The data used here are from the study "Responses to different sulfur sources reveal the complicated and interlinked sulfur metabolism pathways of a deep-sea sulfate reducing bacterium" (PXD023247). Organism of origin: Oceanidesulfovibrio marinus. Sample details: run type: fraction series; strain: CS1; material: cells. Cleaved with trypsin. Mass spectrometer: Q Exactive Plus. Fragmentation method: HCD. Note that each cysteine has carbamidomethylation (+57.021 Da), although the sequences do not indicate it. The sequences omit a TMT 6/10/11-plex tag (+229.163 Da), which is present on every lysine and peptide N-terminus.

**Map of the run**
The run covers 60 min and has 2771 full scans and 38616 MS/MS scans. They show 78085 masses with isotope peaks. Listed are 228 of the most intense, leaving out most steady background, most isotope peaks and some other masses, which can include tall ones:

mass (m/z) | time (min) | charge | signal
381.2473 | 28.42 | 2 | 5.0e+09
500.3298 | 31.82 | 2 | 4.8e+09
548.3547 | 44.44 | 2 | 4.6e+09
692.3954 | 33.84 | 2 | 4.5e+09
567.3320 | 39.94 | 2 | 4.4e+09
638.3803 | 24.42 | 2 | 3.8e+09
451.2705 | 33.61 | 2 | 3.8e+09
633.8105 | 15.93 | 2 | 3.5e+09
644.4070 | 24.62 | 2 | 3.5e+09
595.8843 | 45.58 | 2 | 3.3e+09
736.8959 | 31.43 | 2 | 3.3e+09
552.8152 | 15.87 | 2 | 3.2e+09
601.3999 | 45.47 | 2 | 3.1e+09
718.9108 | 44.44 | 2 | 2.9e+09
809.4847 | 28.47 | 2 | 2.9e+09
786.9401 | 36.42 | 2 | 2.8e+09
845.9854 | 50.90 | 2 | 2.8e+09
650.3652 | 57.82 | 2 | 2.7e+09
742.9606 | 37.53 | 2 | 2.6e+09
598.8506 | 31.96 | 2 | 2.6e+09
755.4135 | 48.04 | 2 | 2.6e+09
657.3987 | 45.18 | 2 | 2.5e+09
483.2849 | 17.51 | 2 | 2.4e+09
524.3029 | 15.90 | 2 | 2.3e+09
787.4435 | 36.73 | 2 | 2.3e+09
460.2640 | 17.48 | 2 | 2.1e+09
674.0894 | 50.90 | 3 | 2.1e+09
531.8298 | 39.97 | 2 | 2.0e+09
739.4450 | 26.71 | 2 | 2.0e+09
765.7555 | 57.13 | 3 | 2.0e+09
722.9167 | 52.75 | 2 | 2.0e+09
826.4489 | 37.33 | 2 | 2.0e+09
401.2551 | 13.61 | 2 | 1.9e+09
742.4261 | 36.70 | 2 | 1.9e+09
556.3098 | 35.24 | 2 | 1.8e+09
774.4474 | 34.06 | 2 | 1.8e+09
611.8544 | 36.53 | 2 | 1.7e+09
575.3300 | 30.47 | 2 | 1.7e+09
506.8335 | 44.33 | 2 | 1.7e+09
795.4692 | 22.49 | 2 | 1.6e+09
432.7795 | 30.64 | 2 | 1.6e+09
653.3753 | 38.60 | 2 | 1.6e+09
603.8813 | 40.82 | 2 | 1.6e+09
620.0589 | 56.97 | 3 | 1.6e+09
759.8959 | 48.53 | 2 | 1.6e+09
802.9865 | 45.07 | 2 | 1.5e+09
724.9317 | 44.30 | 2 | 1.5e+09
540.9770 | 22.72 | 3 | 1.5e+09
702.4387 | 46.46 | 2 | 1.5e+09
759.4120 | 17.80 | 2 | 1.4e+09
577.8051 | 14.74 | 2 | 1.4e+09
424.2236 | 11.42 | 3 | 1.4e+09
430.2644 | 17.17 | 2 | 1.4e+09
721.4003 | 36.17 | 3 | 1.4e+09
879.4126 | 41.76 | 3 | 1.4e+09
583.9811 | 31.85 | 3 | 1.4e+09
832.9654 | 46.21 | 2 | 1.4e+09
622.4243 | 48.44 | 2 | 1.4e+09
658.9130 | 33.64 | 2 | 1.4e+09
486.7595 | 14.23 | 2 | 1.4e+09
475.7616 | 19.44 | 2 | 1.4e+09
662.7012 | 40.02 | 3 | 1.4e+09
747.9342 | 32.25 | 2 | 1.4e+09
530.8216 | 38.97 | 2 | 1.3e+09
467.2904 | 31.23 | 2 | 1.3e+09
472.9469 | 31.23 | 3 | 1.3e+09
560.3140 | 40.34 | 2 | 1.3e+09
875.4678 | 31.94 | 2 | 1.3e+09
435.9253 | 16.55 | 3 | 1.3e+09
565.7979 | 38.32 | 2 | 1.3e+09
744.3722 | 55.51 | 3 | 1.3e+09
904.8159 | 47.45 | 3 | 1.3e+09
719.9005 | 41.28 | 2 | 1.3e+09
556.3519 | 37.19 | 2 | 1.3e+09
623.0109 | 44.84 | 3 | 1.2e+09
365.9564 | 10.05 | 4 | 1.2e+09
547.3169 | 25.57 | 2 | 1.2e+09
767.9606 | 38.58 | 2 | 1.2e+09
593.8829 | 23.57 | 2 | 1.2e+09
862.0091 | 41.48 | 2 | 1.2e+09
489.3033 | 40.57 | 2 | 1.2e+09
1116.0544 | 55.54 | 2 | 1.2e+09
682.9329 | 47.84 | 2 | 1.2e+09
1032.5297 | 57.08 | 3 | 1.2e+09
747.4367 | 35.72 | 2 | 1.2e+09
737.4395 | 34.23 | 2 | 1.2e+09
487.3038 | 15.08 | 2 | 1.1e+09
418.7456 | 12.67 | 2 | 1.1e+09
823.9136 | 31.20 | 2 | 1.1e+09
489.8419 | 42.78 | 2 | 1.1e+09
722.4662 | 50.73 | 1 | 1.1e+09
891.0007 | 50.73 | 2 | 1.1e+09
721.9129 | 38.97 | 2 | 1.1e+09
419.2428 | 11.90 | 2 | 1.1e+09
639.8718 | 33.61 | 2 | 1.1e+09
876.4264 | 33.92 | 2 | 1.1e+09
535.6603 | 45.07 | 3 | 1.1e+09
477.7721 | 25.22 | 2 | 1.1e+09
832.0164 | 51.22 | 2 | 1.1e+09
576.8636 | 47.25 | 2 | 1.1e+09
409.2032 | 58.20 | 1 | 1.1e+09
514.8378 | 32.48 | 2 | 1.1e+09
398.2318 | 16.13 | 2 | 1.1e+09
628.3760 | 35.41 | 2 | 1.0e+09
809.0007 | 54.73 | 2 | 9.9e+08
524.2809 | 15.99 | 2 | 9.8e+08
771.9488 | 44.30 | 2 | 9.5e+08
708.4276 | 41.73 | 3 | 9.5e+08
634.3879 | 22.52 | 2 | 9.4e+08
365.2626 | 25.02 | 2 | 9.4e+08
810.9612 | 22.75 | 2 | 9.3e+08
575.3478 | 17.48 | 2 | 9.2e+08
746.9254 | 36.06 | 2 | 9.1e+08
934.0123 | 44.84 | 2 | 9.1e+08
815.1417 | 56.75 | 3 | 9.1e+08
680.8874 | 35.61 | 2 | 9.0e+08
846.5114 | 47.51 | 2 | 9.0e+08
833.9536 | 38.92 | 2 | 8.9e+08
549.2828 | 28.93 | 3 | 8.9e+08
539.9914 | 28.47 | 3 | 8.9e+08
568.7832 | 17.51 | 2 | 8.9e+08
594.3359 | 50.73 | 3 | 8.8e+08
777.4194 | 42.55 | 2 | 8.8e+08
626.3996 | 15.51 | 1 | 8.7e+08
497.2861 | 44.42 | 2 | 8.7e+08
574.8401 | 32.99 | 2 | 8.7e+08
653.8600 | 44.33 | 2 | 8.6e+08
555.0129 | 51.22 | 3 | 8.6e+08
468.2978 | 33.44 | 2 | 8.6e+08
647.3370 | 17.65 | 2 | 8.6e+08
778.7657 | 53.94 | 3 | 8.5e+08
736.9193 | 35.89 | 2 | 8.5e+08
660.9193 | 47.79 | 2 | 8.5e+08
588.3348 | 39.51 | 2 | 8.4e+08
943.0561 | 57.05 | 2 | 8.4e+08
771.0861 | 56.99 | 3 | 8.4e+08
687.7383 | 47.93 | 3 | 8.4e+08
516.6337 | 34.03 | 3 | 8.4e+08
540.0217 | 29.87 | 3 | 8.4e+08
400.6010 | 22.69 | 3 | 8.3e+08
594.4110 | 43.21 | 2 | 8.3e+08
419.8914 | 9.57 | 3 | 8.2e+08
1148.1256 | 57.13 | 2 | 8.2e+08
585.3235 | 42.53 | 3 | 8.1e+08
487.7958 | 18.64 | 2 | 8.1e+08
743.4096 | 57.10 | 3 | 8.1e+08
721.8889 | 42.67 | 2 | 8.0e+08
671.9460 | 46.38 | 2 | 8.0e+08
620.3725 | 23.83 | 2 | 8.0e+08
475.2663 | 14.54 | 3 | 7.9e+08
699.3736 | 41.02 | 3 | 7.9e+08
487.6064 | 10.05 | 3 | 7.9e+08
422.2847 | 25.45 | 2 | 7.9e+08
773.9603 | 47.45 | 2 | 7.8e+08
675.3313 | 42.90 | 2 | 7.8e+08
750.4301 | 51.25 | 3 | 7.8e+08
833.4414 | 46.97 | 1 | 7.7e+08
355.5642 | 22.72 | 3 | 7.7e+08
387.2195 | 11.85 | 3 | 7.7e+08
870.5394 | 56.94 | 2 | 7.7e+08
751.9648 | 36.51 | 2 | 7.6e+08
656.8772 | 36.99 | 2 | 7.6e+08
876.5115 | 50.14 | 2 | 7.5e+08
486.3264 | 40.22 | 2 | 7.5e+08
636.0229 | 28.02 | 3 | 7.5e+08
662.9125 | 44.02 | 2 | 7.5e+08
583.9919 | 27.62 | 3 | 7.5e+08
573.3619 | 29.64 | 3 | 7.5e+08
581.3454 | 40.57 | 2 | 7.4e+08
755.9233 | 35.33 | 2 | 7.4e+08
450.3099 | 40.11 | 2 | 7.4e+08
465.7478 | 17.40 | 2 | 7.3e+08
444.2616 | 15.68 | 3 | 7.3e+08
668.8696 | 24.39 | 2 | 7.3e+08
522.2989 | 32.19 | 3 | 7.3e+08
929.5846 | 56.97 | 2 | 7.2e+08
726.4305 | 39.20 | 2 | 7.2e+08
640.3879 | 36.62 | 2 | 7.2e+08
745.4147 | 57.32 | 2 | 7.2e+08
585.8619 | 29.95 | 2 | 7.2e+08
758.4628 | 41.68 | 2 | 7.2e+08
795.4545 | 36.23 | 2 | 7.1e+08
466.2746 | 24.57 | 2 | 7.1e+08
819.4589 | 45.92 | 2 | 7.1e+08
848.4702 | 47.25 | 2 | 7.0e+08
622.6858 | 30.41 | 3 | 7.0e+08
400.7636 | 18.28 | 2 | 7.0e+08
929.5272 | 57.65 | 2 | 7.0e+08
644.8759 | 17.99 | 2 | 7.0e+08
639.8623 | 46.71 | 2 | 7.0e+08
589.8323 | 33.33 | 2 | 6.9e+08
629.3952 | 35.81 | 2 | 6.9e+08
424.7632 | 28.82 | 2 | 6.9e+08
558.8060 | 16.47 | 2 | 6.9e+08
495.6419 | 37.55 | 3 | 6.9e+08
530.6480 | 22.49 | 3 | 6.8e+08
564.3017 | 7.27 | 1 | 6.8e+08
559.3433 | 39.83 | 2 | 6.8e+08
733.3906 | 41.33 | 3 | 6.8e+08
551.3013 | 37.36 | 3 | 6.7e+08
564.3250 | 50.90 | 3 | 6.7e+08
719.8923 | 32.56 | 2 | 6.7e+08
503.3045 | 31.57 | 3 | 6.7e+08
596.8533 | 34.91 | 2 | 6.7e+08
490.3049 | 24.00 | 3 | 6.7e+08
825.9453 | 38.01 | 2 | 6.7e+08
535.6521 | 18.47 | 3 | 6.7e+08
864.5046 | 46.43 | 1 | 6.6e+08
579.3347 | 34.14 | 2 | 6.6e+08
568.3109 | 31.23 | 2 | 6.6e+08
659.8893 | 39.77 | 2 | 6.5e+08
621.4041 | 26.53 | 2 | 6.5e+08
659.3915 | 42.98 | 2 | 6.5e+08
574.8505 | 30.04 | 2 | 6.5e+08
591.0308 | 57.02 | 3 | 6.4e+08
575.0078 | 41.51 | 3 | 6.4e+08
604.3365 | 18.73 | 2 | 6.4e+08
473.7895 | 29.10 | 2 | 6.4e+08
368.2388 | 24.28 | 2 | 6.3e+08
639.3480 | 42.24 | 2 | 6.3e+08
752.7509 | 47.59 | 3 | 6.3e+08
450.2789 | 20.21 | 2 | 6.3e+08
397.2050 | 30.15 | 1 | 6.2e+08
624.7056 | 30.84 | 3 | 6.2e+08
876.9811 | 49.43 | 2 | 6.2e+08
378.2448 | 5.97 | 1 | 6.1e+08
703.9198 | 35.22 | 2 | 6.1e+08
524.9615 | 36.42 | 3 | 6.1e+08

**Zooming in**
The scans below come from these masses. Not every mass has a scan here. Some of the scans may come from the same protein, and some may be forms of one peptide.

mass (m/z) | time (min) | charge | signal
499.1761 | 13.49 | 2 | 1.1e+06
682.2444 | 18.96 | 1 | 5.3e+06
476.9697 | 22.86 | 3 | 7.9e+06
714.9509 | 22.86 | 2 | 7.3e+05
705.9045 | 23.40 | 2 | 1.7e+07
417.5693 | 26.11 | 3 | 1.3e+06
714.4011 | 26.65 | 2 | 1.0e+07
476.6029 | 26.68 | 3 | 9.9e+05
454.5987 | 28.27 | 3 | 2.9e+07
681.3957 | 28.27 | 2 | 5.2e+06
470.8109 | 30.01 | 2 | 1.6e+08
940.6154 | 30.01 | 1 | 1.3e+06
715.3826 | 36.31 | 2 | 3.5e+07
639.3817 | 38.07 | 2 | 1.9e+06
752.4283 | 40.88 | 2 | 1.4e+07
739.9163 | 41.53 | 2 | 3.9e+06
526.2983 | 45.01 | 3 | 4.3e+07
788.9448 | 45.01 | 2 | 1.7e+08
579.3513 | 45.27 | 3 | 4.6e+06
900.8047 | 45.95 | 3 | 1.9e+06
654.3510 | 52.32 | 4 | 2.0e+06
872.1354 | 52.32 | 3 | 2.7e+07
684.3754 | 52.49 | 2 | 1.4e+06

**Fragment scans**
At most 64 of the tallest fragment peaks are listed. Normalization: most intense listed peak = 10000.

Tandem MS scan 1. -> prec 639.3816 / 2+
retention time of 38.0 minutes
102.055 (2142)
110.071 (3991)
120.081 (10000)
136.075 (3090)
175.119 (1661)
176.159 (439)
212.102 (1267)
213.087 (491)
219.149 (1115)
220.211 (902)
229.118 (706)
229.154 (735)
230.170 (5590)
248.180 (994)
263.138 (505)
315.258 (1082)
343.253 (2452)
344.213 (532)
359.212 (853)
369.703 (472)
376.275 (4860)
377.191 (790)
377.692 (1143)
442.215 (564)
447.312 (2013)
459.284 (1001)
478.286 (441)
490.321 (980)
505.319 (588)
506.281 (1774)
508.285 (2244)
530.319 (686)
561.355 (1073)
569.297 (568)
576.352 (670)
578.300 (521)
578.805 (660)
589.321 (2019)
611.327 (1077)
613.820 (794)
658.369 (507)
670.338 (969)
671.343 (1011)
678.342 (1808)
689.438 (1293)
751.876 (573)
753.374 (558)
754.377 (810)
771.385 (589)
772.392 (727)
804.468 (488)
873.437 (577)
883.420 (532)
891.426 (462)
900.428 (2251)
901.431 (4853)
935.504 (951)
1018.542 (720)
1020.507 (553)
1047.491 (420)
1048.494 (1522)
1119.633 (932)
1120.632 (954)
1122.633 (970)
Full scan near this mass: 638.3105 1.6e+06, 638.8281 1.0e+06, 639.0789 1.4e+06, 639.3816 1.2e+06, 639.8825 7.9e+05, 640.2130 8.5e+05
Call: IMDIAEK
ID confidence: very strong
Other possibilities: -
Source protein: Uncharacterized protein (DQK91_08250, A0A6P1ZKW6)
Ion assignments:
mz,ion
230.170,cleaved tag
376.275,y1
343.253,b1
102.055,Imm-E
589.321,b3
689.438,y4
315.258,a1
935.504,y6
576.352,y3
505.319,y2
804.468,y5

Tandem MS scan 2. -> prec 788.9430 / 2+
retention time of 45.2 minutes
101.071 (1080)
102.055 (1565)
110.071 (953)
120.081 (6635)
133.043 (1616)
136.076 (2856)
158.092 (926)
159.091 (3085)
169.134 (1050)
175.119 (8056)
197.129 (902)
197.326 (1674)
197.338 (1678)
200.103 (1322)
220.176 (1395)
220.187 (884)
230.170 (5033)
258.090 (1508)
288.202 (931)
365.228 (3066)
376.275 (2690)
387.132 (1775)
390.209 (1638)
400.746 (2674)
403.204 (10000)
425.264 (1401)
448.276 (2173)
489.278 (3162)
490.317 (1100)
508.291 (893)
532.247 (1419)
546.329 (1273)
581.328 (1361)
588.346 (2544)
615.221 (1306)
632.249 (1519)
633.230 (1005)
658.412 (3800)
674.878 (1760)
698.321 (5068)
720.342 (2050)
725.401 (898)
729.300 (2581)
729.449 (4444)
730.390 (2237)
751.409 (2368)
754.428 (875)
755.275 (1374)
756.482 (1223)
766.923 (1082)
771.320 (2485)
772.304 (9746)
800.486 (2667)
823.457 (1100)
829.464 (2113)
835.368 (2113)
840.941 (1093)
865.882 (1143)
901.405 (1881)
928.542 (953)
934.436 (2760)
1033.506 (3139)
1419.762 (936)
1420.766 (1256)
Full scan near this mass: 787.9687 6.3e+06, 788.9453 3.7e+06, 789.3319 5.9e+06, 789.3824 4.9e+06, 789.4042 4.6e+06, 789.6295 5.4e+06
Call: GFFLETYNK
ID confidence: strong
Other possibilities: -
Source protein: dTDP-4-dehydrorhamnose 3,5-epimerase (rfbC, A0A6P1ZQ69)
Ion assignments:
mz,ion
120.081,Imm-F
230.170,cleaved tag
136.076,Imm-Y
376.275,y1
102.055,Imm-E
581.328,b3
490.317,y2
823.457,b5
754.428,y4
Probable co-eluting peptide: FAPIAAQSGCVVVDNSSAWR/3 at m/z 788.74, with y1 175.119, b2 448.276, b4 658.412, y6 720.342, b5 729.449, b6 800.486, y7 835.368, b7 928.542, y8 934.436, y9 1033.506

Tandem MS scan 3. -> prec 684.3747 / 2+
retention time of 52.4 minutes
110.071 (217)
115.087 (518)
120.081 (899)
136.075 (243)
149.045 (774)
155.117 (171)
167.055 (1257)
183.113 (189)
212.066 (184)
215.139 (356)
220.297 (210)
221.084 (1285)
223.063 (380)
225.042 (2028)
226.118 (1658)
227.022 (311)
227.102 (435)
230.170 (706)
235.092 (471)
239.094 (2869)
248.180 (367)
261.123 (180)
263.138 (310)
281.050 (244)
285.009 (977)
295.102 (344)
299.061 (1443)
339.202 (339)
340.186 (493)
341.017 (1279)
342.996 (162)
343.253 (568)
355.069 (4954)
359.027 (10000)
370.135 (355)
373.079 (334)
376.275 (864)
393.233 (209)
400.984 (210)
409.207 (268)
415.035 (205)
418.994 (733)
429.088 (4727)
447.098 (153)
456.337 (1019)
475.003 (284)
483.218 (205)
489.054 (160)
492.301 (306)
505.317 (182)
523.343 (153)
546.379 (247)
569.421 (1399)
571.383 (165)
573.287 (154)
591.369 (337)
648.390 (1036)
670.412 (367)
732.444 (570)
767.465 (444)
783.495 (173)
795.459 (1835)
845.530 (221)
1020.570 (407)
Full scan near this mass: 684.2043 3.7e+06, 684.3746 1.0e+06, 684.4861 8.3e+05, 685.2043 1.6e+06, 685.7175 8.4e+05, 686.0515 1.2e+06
Call: no peptide assigned

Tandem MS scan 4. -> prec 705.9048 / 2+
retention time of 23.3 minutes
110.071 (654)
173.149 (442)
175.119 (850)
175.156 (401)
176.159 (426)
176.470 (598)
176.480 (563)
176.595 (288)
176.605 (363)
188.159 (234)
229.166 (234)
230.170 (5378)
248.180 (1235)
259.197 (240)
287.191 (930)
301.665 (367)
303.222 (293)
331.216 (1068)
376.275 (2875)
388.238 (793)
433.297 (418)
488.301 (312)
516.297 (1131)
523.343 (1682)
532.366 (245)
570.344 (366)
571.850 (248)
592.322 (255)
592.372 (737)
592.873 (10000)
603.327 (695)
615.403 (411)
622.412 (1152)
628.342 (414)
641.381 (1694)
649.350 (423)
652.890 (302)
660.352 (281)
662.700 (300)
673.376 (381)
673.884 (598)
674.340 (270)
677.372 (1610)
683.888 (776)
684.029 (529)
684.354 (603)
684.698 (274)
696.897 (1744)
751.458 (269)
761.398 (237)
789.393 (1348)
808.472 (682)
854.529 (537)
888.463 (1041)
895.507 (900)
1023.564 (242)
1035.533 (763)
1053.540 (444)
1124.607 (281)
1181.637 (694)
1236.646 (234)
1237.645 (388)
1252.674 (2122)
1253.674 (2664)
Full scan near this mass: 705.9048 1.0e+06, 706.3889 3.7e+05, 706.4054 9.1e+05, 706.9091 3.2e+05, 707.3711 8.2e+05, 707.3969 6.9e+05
Call: GTQSGEVFK
ID confidence: very strong
Other possibilities: -
Source protein: Chaperone protein DnaJ (dnaJ, A0ABX6NNV1)
Ion assignments:
mz,ion
230.170,cleaved tag
376.275,y1
696.897,prec-H2O^2
523.343,y2
789.393,b6
622.412,y3
516.297,b3
888.463,b7
287.191,b1
895.507,y6
388.238,b2
1035.533,b8
603.327,b4
808.472,y5
488.301,a3
660.352,b5
1124.607,y8
751.458,y4
1023.564,y7
259.197,a1
761.398,a6

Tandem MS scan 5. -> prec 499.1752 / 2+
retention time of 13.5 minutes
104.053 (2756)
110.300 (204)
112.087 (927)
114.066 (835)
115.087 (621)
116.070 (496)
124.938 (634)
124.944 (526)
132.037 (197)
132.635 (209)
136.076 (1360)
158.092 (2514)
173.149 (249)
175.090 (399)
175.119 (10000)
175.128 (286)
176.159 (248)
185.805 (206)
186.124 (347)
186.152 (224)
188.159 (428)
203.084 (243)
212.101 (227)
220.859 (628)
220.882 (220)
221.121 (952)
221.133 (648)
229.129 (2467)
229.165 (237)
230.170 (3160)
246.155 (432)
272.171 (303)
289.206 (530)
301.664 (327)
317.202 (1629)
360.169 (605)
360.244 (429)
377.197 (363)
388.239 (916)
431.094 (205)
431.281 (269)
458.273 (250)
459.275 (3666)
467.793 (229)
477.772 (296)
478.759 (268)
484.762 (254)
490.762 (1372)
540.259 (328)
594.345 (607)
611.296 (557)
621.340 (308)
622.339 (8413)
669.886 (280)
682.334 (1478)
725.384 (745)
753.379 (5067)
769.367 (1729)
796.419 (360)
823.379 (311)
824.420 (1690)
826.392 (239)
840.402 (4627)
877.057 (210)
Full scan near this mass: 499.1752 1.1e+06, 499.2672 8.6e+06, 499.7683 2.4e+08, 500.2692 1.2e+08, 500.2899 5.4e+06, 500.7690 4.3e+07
Call: no reliable match
Some peaks fit a peptide that may have been co-isolated: SAAYMAR/2 at m/z 499.77, with y1 175.119, y2 246.155, y3 377.197, b2 388.239, b3 459.275, y4 540.259, y5 611.296, b4 622.339, y6 682.334, b5 753.379, b6 824.420

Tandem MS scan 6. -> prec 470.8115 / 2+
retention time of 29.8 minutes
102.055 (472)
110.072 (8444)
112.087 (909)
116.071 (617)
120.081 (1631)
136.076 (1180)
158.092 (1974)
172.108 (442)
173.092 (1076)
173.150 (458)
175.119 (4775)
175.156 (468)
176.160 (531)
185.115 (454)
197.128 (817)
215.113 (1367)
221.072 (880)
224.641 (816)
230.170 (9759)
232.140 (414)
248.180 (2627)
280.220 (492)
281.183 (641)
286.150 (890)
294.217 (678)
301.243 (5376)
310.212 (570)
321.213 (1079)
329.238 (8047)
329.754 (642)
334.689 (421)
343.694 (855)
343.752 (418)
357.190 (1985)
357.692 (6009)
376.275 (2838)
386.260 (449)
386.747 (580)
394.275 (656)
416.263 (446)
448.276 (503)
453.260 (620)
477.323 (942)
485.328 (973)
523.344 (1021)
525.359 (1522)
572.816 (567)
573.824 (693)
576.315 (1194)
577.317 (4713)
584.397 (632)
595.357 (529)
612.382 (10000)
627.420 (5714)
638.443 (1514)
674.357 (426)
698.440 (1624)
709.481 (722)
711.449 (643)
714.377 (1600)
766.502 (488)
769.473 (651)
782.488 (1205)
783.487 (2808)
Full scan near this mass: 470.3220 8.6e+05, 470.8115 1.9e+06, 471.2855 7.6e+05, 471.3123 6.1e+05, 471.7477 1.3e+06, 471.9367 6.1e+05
Call: VPVLAGR
ID confidence: very strong
Other possibilities: -
Source protein: ADP-ribosylglycohydrolase family protein (E8L03_07430, A0ABX6NDX8)
Ion assignments:
mz,ion
612.382,y6
230.170,cleaved tag
329.238,b1
301.243,a1
175.119,y1
158.092,y1-NH3
525.359,b3
638.443,b4
215.113,y2-NH3
112.087,Imm-R-NH3
286.150,y3-NH3
709.481,b5
310.212,int. PVL
595.357,y6-NH3
766.502,b6
416.263,y4
232.140,y2

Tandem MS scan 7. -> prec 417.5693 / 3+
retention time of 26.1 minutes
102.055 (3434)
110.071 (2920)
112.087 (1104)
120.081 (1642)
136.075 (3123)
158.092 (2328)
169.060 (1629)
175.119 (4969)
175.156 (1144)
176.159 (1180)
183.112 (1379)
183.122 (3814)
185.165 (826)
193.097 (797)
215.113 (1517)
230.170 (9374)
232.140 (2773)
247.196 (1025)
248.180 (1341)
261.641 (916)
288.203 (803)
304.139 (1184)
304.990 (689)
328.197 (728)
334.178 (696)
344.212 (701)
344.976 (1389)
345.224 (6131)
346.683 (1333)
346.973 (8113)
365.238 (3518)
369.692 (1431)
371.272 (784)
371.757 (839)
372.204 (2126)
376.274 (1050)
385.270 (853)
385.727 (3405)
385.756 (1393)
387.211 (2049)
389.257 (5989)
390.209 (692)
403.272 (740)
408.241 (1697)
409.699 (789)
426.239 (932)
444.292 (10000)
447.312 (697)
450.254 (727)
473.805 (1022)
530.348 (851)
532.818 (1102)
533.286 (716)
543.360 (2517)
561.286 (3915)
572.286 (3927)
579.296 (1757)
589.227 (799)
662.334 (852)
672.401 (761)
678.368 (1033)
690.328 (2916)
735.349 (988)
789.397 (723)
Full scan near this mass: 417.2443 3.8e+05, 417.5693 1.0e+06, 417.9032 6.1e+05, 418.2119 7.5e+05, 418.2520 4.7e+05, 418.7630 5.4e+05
Call: EGYEVVLGR
ID confidence: very strong
Other possibilities: -
Source protein: Glycosyltransferase family 2 protein (E8L03_13030, A0ABX6NI17)
Ion assignments:
mz,ion
444.292,y4
230.170,cleaved tag
345.224,y3
175.119,y1
561.286,b3-H2O
102.055,Imm-E
136.075,Imm-Y
690.328,b4-H2O
232.140,y2
543.360,y5
158.092,y1-NH3
579.296,b3
215.113,y2-NH3
112.087,Imm-R-NH3
672.401,y6
328.197,y3-NH3
789.397,b5-H2O

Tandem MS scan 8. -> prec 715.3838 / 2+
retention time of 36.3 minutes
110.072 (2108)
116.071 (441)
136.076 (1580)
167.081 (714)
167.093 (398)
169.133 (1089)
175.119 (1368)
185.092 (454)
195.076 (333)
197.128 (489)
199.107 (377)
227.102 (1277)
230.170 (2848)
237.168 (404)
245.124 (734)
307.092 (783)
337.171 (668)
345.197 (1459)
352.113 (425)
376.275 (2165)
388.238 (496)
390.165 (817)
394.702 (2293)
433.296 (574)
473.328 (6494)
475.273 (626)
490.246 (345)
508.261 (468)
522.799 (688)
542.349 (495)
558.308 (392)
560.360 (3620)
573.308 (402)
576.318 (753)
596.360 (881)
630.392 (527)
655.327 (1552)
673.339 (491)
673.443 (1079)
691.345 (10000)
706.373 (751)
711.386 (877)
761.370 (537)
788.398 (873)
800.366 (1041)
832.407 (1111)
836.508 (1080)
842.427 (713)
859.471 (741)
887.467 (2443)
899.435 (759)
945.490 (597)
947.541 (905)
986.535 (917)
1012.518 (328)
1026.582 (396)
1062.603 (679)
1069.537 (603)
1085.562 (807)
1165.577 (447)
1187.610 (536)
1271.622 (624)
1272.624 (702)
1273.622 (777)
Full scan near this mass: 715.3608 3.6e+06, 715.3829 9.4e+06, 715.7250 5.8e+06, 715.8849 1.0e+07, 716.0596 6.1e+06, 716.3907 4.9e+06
Call: DYYEVLGVSR
ID confidence: strong
Other possibilities: -
Source protein: Chaperone protein DnaJ (dnaJ, A0ABX6NNV1)
Ion assignments:
mz,ion
230.170,cleaved tag
136.076,Imm-Y
345.197,b1
175.119,y1
800.366,b4
1085.562,y9
899.435,b5
706.373,prec-H2O^2
245.124,y2-NH3
1069.537,b7
630.392,y6
508.261,b2
490.246,b2-H2O
1012.518,b6
Probable co-eluting peptide: EVDGMAIYGHMDYGK/3 at m/z 715.36, with y1 376.275, y2 433.296, b3 573.308, y3 596.360, y4 711.386, b5 761.370, b6 832.407, y5 842.427, b7 945.490, b9 1165.577

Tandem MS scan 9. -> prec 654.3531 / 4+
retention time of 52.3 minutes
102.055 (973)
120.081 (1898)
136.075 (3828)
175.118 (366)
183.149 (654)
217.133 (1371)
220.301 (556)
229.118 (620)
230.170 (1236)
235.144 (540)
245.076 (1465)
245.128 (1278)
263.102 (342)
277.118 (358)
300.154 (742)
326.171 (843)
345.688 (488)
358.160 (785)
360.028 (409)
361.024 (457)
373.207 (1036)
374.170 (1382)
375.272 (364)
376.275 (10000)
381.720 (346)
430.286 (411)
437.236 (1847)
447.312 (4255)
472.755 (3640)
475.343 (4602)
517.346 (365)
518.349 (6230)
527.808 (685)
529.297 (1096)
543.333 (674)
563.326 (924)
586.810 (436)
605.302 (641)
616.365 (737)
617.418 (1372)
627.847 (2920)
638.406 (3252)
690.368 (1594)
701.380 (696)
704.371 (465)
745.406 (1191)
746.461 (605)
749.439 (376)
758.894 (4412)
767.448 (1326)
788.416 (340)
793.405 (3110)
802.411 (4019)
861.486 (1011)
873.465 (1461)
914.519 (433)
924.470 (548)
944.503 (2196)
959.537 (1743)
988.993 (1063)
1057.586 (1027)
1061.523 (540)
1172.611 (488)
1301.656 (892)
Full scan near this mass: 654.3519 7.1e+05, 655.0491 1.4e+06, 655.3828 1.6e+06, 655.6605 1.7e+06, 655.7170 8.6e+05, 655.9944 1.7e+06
Call: DRELPTLAEFDSPFEYVK
ID confidence: very strong
Other possibilities: -
Source protein: dTDP-4-dehydrorhamnose 3,5-epimerase (rfbC, A0A6P1ZQ69)
Ion assignments:
mz,ion
376.275,y1
475.343,y2
758.894,b11^2
802.411,b12^2
136.075,Imm-Y
638.406,y3
793.405,b12-H2O^2
627.847,b9^2
120.081,Imm-F
374.170,int. PFE
217.133,int. PF-CO
767.448,y4
245.128,int. PF
230.170,cleaved tag
988.993,b15^2
102.055,Imm-E
563.326,b8^2
701.380,b10^2
527.808,b7^2
924.470,b14^2
1061.523,b16-H2O^2
914.519,y5
749.439,y4-H2O
277.118,int. EF
263.102,int. FD

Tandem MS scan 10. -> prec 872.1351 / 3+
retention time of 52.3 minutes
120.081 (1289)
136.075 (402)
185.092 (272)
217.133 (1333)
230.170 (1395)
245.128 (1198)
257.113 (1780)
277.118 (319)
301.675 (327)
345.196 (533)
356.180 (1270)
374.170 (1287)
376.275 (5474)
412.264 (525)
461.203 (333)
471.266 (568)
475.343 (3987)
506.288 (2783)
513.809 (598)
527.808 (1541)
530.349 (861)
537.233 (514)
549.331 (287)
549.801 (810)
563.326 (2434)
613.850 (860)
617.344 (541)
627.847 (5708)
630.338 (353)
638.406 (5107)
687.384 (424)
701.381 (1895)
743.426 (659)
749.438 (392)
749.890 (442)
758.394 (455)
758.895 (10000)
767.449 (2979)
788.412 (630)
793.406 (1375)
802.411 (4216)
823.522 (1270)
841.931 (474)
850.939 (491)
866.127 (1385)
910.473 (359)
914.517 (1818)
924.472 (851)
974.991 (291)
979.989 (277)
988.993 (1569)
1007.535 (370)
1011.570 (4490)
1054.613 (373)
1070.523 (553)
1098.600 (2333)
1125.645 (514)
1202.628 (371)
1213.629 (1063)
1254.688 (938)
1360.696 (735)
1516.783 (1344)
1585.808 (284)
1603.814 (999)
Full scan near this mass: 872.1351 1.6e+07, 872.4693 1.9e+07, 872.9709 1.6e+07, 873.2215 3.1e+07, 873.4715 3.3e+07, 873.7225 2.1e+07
Same neutral mass as scan 9, in a different charge state and at about the same time. Recurring here: scan 9's b12^2, b14^2, b15^2, y1, y2, y3, y4 and y5.
Call: DRELPTLAEFDSPFEYVK
ID confidence: very strong
Other possibilities: -
Source protein: dTDP-4-dehydrorhamnose 3,5-epimerase (rfbC, A0A6P1ZQ69)
Ion assignments:
mz,ion
758.895,b11^2
627.847,b9^2
376.275,y1
638.406,y3
1011.570,y6
802.411,b12^2
475.343,y2
767.449,y4
506.288,y6^2
563.326,b8^2
1098.600,y7
701.381,b10^2
914.517,y5
988.993,b15^2
527.808,b7^2
230.170,cleaved tag
866.127,prec-H2O^3
793.406,b12-H2O^2
1516.783,b11
217.133,int. PF-CO
120.081,Imm-F
374.170,int. PFE
245.128,int. PF
1213.629,y8
1603.814,b12
1254.688,b9
924.472,b14^2
549.801,y7^2
1360.696,y9
743.426,b4
471.266,b6^2
1070.523,b16^2
345.196,b1
537.233,int. PFEY
1125.645,b8
850.939,b13^2
841.931,b13-H2O^2
749.890,b11-H2O^2
136.075,Imm-Y
749.438,y4-H2O
1054.613,b7
630.338,b3
461.203,int. SPFE
277.118,int. EF
1585.808,b12-H2O
979.989,b15-H2O^2
185.092,int. SP

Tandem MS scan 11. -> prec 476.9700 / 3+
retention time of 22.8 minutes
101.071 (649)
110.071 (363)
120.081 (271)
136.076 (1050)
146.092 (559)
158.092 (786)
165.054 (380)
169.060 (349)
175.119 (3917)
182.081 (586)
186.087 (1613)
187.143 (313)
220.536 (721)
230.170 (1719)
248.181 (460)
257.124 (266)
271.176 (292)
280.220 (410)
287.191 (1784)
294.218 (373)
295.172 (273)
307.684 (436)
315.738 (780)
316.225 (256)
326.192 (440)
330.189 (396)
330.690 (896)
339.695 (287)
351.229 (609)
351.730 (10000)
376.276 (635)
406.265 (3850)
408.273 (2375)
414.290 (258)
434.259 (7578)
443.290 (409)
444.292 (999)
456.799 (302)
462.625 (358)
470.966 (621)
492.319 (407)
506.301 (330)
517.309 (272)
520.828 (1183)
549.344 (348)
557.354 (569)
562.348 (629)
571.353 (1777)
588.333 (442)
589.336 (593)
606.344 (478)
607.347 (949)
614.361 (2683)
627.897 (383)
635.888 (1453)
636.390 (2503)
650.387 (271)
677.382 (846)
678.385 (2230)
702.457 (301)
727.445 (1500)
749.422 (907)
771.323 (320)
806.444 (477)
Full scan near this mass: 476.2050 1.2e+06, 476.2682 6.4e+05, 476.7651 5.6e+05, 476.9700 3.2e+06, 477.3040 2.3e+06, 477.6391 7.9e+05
Call: KDIPAGTLR
ID confidence: very strong
Other possibilities: -
Source protein: Type II toxin-antitoxin system HicA family toxin (E8L03_20705, A0ABX6NMA9)
Ion assignments:
mz,ion
351.730,b2^2
175.119,y1
614.361,y6
408.273,b3^2
571.353,b7^2
230.170,cleaved tag
727.445,y7
520.828,b6^2
158.092,y1-NH3
562.348,b7-H2O^2
470.966,prec-H2O^3
307.684,y6^2
492.319,b5^2
627.897,b8^2
294.218,b1^2
456.799,b4^2
702.457,b2
271.176,y2-NH3
517.309,y5

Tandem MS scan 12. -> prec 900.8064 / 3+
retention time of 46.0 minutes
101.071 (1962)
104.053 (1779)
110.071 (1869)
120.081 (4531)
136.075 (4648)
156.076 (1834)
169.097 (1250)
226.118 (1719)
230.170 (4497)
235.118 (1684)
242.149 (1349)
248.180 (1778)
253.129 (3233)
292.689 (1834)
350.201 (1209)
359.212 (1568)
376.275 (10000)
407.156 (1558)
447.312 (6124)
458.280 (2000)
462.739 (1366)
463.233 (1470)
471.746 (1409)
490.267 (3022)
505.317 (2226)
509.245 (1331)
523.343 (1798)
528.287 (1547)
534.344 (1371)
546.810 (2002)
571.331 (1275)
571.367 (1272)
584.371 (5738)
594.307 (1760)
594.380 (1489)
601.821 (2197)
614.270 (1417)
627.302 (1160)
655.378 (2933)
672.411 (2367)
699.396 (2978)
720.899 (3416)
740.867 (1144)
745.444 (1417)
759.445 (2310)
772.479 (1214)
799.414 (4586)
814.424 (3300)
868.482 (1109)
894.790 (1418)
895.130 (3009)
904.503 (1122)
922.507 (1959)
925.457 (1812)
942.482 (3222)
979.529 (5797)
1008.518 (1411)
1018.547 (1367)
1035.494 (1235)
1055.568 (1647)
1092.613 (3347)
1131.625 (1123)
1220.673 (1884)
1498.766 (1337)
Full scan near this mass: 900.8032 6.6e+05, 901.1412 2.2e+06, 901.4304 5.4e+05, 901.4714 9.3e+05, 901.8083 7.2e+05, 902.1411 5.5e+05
Call: EVLTSYGLQYDFIQDN[Deamidated]HAK
ID confidence: very strong
Other possibilities: -
Source protein: dTDP-4-dehydrorhamnose 3,5-epimerase (rfbC, A0A6P1ZQ69)
Ion assignments:
mz,ion
376.275,y1
447.312,y2
979.529,b7
584.371,y3
136.075,Imm-Y
120.081,Imm-F
230.170,cleaved tag
1092.613,b8
814.424,y5
942.482,y6
895.130,prec-NH3^3
699.396,y4
672.411,b4
759.445,b5
601.821,y8^2
458.280,b2
101.071,Imm-Q
922.507,b6
1220.673,b9
110.071,Imm-H
292.689,y3^2
925.457,y6-NH3
1055.568,y7
359.212,b1
407.156,int. QYD
528.287,y7^2
463.233,y6-NH3^2
894.790,prec-H2O^3
471.746,y6^2
462.739,y6-H2O^2
242.149,int. LQ
1498.766,b11
571.367,b3
350.201,y4^2
740.867,y10^2
904.503,b6-H2O

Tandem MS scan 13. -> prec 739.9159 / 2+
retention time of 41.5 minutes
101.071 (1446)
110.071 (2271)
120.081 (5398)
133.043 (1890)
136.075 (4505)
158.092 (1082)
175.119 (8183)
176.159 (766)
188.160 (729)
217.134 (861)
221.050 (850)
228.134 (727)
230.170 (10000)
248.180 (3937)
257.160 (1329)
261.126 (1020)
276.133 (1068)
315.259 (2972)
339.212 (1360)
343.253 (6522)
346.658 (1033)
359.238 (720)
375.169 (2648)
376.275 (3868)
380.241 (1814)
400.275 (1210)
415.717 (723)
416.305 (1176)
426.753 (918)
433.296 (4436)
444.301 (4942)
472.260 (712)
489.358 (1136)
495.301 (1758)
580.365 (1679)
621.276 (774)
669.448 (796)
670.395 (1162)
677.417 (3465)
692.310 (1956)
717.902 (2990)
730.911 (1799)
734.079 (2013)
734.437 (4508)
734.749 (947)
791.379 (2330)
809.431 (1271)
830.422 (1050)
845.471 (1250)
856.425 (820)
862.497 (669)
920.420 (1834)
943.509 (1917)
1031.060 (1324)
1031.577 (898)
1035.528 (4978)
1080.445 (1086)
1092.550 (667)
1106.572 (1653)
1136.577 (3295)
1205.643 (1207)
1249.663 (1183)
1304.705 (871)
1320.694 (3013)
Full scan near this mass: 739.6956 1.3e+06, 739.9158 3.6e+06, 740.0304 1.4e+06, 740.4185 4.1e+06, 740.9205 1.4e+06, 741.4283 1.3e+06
Call: LTPECLYVVR
ID confidence: very strong
Other possibilities: -
Source protein: Cytosine deaminase (codA, A0ABX6NDN6)
Ion assignments:
mz,ion
230.170,cleaved tag
175.119,y1
343.253,b1
1035.528,y8
444.301,b2
136.075,Imm-Y
1136.577,y9
315.259,a1
943.509,b6
133.043,Imm-C(cam)
730.911,prec-H2O^2
1106.572,b7
257.160,y2-NH3
809.431,y6
1205.643,b8
416.305,a2
670.395,b4
158.092,y1-NH3
830.422,b5
1304.705,b9

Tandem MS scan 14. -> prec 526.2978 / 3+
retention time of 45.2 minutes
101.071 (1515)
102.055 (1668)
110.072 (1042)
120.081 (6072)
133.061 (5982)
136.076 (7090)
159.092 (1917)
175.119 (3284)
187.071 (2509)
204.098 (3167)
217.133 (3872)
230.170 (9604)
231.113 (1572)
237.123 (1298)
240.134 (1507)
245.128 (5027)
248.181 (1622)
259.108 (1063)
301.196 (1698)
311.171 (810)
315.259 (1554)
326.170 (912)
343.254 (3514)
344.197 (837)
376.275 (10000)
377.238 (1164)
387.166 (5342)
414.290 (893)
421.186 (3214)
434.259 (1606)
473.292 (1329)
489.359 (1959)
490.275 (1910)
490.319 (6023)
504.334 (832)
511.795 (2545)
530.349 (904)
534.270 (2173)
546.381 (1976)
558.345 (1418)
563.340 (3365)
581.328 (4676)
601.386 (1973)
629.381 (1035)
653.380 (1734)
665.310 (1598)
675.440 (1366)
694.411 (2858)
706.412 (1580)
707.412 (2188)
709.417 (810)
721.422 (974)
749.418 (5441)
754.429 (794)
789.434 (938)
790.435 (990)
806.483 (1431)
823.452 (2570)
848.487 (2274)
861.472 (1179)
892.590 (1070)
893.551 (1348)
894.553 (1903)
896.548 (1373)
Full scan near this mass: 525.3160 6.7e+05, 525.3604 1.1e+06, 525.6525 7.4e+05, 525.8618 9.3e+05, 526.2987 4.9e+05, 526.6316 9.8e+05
The same neutral mass as scan 2, at another charge and at about the same time. Recurring here: that scan's b3, b5, y1, y2 and y4.
Call: GFFLETYNK
ID confidence: very strong
Other possibilities: -
Source protein: dTDP-4-dehydrorhamnose 3,5-epimerase (rfbC, A0A6P1ZQ69)
Ion assignments:
mz,ion
376.275,y1
230.170,cleaved tag
136.076,Imm-Y
120.081,Imm-F
490.319,y2
581.328,b3
694.411,b4
823.452,b5
653.380,y3
102.055,Imm-E
434.259,b2
473.292,y2-NH3
754.429,y4

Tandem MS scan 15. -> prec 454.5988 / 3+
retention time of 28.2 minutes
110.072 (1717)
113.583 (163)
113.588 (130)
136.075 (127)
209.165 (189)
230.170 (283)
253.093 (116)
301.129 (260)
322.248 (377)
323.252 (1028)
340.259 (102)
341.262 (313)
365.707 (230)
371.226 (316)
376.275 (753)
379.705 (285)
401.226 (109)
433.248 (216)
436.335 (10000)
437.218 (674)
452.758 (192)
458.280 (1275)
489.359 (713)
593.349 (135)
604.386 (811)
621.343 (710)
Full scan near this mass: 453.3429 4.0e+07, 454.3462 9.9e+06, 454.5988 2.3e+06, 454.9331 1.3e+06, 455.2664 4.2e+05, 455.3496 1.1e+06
Call: LDYHDIK
ID confidence: very strong
Other possibilities: -
Source protein: Cytosine deaminase (codA, A0ABX6NDN6)
Ion assignments:
mz,ion
110.072,Imm-H
458.280,b2
604.386,y3
376.275,y1
489.359,y2
621.343,b3
437.218,b5^2
371.226,y4^2
379.705,b4^2
230.170,cleaved tag
452.758,y5^2
593.349,a3
136.075,Imm-Y

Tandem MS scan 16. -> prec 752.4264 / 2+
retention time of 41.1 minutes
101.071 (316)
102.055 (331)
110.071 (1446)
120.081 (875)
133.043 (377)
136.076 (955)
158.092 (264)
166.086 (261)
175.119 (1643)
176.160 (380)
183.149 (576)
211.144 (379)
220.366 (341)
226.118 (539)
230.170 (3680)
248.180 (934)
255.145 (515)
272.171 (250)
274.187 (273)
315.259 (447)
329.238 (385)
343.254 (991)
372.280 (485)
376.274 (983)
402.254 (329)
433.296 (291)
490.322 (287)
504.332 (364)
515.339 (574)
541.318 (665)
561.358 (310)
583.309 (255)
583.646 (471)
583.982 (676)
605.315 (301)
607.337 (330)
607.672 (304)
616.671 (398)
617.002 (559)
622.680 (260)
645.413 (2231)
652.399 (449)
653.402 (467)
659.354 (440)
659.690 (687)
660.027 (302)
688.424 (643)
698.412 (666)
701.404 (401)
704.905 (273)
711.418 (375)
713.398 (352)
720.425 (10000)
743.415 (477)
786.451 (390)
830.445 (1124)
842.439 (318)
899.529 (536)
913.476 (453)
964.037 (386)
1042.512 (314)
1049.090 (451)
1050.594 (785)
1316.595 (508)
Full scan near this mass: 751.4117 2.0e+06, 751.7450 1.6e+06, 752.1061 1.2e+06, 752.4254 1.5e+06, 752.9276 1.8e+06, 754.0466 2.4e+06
Call: M[Oxidation]IDILGVSGTPR
ID confidence: strong
Other possibilities: -
Source protein: Flavodoxin family protein (E8L03_19000, A0ABX6NME1)
Ion assignments:
mz,ion
720.425,prec-CH4SO^2
230.170,cleaved tag
175.119,y1
541.318,b3-CH4SO
899.529,y9
255.145,y2-NH3
743.415,prec-H2O^2
786.451,y8
605.315,b3
158.092,y1-NH3
272.171,y2

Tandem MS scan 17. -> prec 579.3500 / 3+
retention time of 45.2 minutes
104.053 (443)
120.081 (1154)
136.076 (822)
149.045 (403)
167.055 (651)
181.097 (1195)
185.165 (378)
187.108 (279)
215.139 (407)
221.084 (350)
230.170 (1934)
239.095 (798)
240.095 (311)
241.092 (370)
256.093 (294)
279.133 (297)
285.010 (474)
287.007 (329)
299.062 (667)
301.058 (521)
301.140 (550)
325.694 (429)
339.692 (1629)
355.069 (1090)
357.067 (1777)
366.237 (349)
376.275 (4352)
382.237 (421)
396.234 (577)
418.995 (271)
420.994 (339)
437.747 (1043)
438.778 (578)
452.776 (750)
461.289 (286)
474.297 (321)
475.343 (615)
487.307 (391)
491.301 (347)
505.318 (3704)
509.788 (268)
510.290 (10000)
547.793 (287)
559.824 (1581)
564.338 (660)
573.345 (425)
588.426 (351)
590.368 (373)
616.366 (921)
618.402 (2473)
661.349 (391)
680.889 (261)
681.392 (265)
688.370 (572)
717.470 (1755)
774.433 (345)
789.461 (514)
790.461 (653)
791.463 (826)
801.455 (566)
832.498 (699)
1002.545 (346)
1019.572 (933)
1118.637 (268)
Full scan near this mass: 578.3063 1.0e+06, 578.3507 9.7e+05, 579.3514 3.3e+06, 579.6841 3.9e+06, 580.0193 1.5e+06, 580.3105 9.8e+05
Call: RYEILDVLEK
ID confidence: very strong
Other possibilities: -
Source protein: Uncharacterized protein (DQK91_08250, A0A6P1ZKW6)
Ion assignments:
mz,ion
510.290,b6^2
376.275,y1
505.318,y2
618.402,y3
230.170,cleaved tag
717.470,y4
339.692,b3^2
559.824,b7^2
1019.572,b6
616.366,b8^2
791.463,b4
136.076,Imm-Y
452.776,b5^2
832.498,y5
396.234,b4^2
573.345,prec-H2O^3
661.349,b3-NH3
487.307,y2-H2O
1002.545,b6-NH3
774.433,b4-NH3
1118.637,b7
681.392,b9^2 M+1
680.889,b9^2

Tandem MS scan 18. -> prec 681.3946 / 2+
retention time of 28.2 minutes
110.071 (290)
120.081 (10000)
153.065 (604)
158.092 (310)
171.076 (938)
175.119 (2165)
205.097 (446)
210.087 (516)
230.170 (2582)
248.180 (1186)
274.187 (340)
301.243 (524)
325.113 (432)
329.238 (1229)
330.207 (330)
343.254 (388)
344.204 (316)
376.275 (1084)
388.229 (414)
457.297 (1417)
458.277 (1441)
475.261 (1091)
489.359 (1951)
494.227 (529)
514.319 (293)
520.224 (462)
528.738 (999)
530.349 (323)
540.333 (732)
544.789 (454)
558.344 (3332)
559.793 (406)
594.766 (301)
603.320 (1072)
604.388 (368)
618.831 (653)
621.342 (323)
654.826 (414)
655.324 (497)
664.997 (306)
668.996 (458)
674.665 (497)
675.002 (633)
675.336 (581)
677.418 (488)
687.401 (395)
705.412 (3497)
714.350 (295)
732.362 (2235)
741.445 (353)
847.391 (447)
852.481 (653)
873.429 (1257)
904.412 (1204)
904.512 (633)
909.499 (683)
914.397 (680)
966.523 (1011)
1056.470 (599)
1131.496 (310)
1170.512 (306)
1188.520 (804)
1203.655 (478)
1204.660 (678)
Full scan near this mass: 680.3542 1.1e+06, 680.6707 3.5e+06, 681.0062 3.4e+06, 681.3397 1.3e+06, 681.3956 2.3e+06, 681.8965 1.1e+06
Same neutral mass as scan 15, at another charge and at about the same time. Recurring here: scan 15's b2, b3, y1, y2 and y3.
Call: LDYHDIK
ID confidence: strong
Other possibilities: -
Source protein: Cytosine deaminase (codA, A0ABX6NDN6)
Ion assignments:
mz,ion
230.170,cleaved tag
489.359,y2
458.277,b2
873.429,b5
376.275,y1
904.512,y5
343.254,b1
604.388,y3
741.445,y4
621.342,b3
110.071,Imm-H

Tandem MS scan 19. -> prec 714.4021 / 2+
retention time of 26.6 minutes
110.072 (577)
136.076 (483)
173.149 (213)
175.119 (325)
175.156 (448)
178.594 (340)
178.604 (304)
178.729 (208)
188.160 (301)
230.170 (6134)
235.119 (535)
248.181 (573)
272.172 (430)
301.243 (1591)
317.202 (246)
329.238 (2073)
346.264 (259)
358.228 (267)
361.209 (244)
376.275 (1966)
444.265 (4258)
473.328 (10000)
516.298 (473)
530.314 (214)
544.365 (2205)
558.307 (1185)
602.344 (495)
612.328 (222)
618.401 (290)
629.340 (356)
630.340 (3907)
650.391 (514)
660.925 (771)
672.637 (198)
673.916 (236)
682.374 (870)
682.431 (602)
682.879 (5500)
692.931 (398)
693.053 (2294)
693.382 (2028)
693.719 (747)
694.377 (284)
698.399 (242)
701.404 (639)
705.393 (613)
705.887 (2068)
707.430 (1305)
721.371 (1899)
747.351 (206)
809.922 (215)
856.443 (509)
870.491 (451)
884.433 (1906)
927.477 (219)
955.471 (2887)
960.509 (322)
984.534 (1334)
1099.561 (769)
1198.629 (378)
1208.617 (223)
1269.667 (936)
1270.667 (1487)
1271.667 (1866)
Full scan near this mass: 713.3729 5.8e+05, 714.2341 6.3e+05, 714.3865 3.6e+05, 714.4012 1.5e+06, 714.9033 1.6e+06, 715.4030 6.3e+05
Call: VDNYYAPK
ID confidence: very strong
Other possibilities: -
Source protein: dTDP-4-dehydrorhamnose 3,5-epimerase (rfbC, A0A6P1ZQ69)
Ion assignments:
mz,ion
473.328,y2
230.170,cleaved tag
444.265,b2
955.471,b6
544.365,y3
329.238,b1
705.887,prec-NH3^2
376.275,y1
884.433,b5
721.371,b4
301.243,a1
984.534,y6
707.430,y4
558.307,b3
1099.561,y7
705.393,prec-H2O^2
856.443,a5
136.076,Imm-Y
870.491,y5
927.477,a6
530.314,a3

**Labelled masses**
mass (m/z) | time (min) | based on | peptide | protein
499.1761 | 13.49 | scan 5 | unknown | -
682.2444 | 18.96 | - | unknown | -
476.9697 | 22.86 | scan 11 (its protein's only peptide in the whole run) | KDIPAGTLR | Type II toxin-antitoxin system HicA family toxin (A0ABX6NMA9) (rests on one peptide)
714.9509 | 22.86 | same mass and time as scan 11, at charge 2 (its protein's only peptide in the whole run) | KDIPAGTLR | Type II toxin-antitoxin system HicA family toxin (A0ABX6NMA9) (rests on one peptide)
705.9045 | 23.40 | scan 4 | GTQSGEVFK | dnaJ
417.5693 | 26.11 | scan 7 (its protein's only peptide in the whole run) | EGYEVVLGR | Glycosyltransferase family 2 protein (A0ABX6NI17) (rests on one peptide)
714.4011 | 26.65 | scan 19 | VDNYYAPK | rfbC
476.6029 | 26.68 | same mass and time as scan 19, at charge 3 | VDNYYAPK | rfbC
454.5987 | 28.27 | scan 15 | LDYHDIK | codA
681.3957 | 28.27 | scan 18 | LDYHDIK | codA
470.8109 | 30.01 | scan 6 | VPVLAGR | ADP-ribosylglycohydrolase family protein (A0ABX6NDX8)
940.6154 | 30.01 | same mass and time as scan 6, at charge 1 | VPVLAGR | ADP-ribosylglycohydrolase family protein (A0ABX6NDX8)
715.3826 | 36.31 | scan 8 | DYYEVLGVSR | dnaJ
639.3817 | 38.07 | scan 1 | IMDIAEK | Uncharacterized protein (A0A6P1ZKW6)
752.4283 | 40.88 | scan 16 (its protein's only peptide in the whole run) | M[Oxidation]IDILGVSGTPR | Flavodoxin family protein (A0ABX6NME1) (rests on one peptide)
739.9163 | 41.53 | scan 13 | LTPECLYVVR | codA
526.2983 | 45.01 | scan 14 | GFFLETYNK | rfbC
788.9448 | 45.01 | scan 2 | GFFLETYNK | rfbC
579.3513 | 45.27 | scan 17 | RYEILDVLEK | Uncharacterized protein (A0A6P1ZKW6)
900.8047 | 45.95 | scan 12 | EVLTSYGLQYDFIQDN[Deamidated]HAK | rfbC
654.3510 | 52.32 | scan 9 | DRELPTLAEFDSPFEYVK | rfbC
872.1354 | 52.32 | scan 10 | DRELPTLAEFDSPFEYVK | rfbC
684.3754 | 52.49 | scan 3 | unknown | -

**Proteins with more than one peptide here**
- Scans 1 and 17: 2 peptides of Uncharacterized protein (DQK91_08250, A0A6P1ZKW6). These scans cover residues 31-47 of its 87 residues.
- Scans 2, 9, 10, 12, 14 and 19: 4 peptides of dTDP-4-dehydrorhamnose 3,5-epimerase (rfbC, A0A6P1ZQ69). These scans cover residues 24-51, 133-140 and 167-184 of its 185 residues.
- Scans 4 and 8: 2 peptides of Chaperone protein DnaJ (dnaJ, A0ABX6NNV1). These scans cover residues 6-15 and 302-310 of its 377 residues.
- Scans 13, 15 and 18: 2 peptides of Cytosine deaminase (codA, A0ABX6NDN6). These scans cover residues 90-96 and 386-395 of its 442 residues.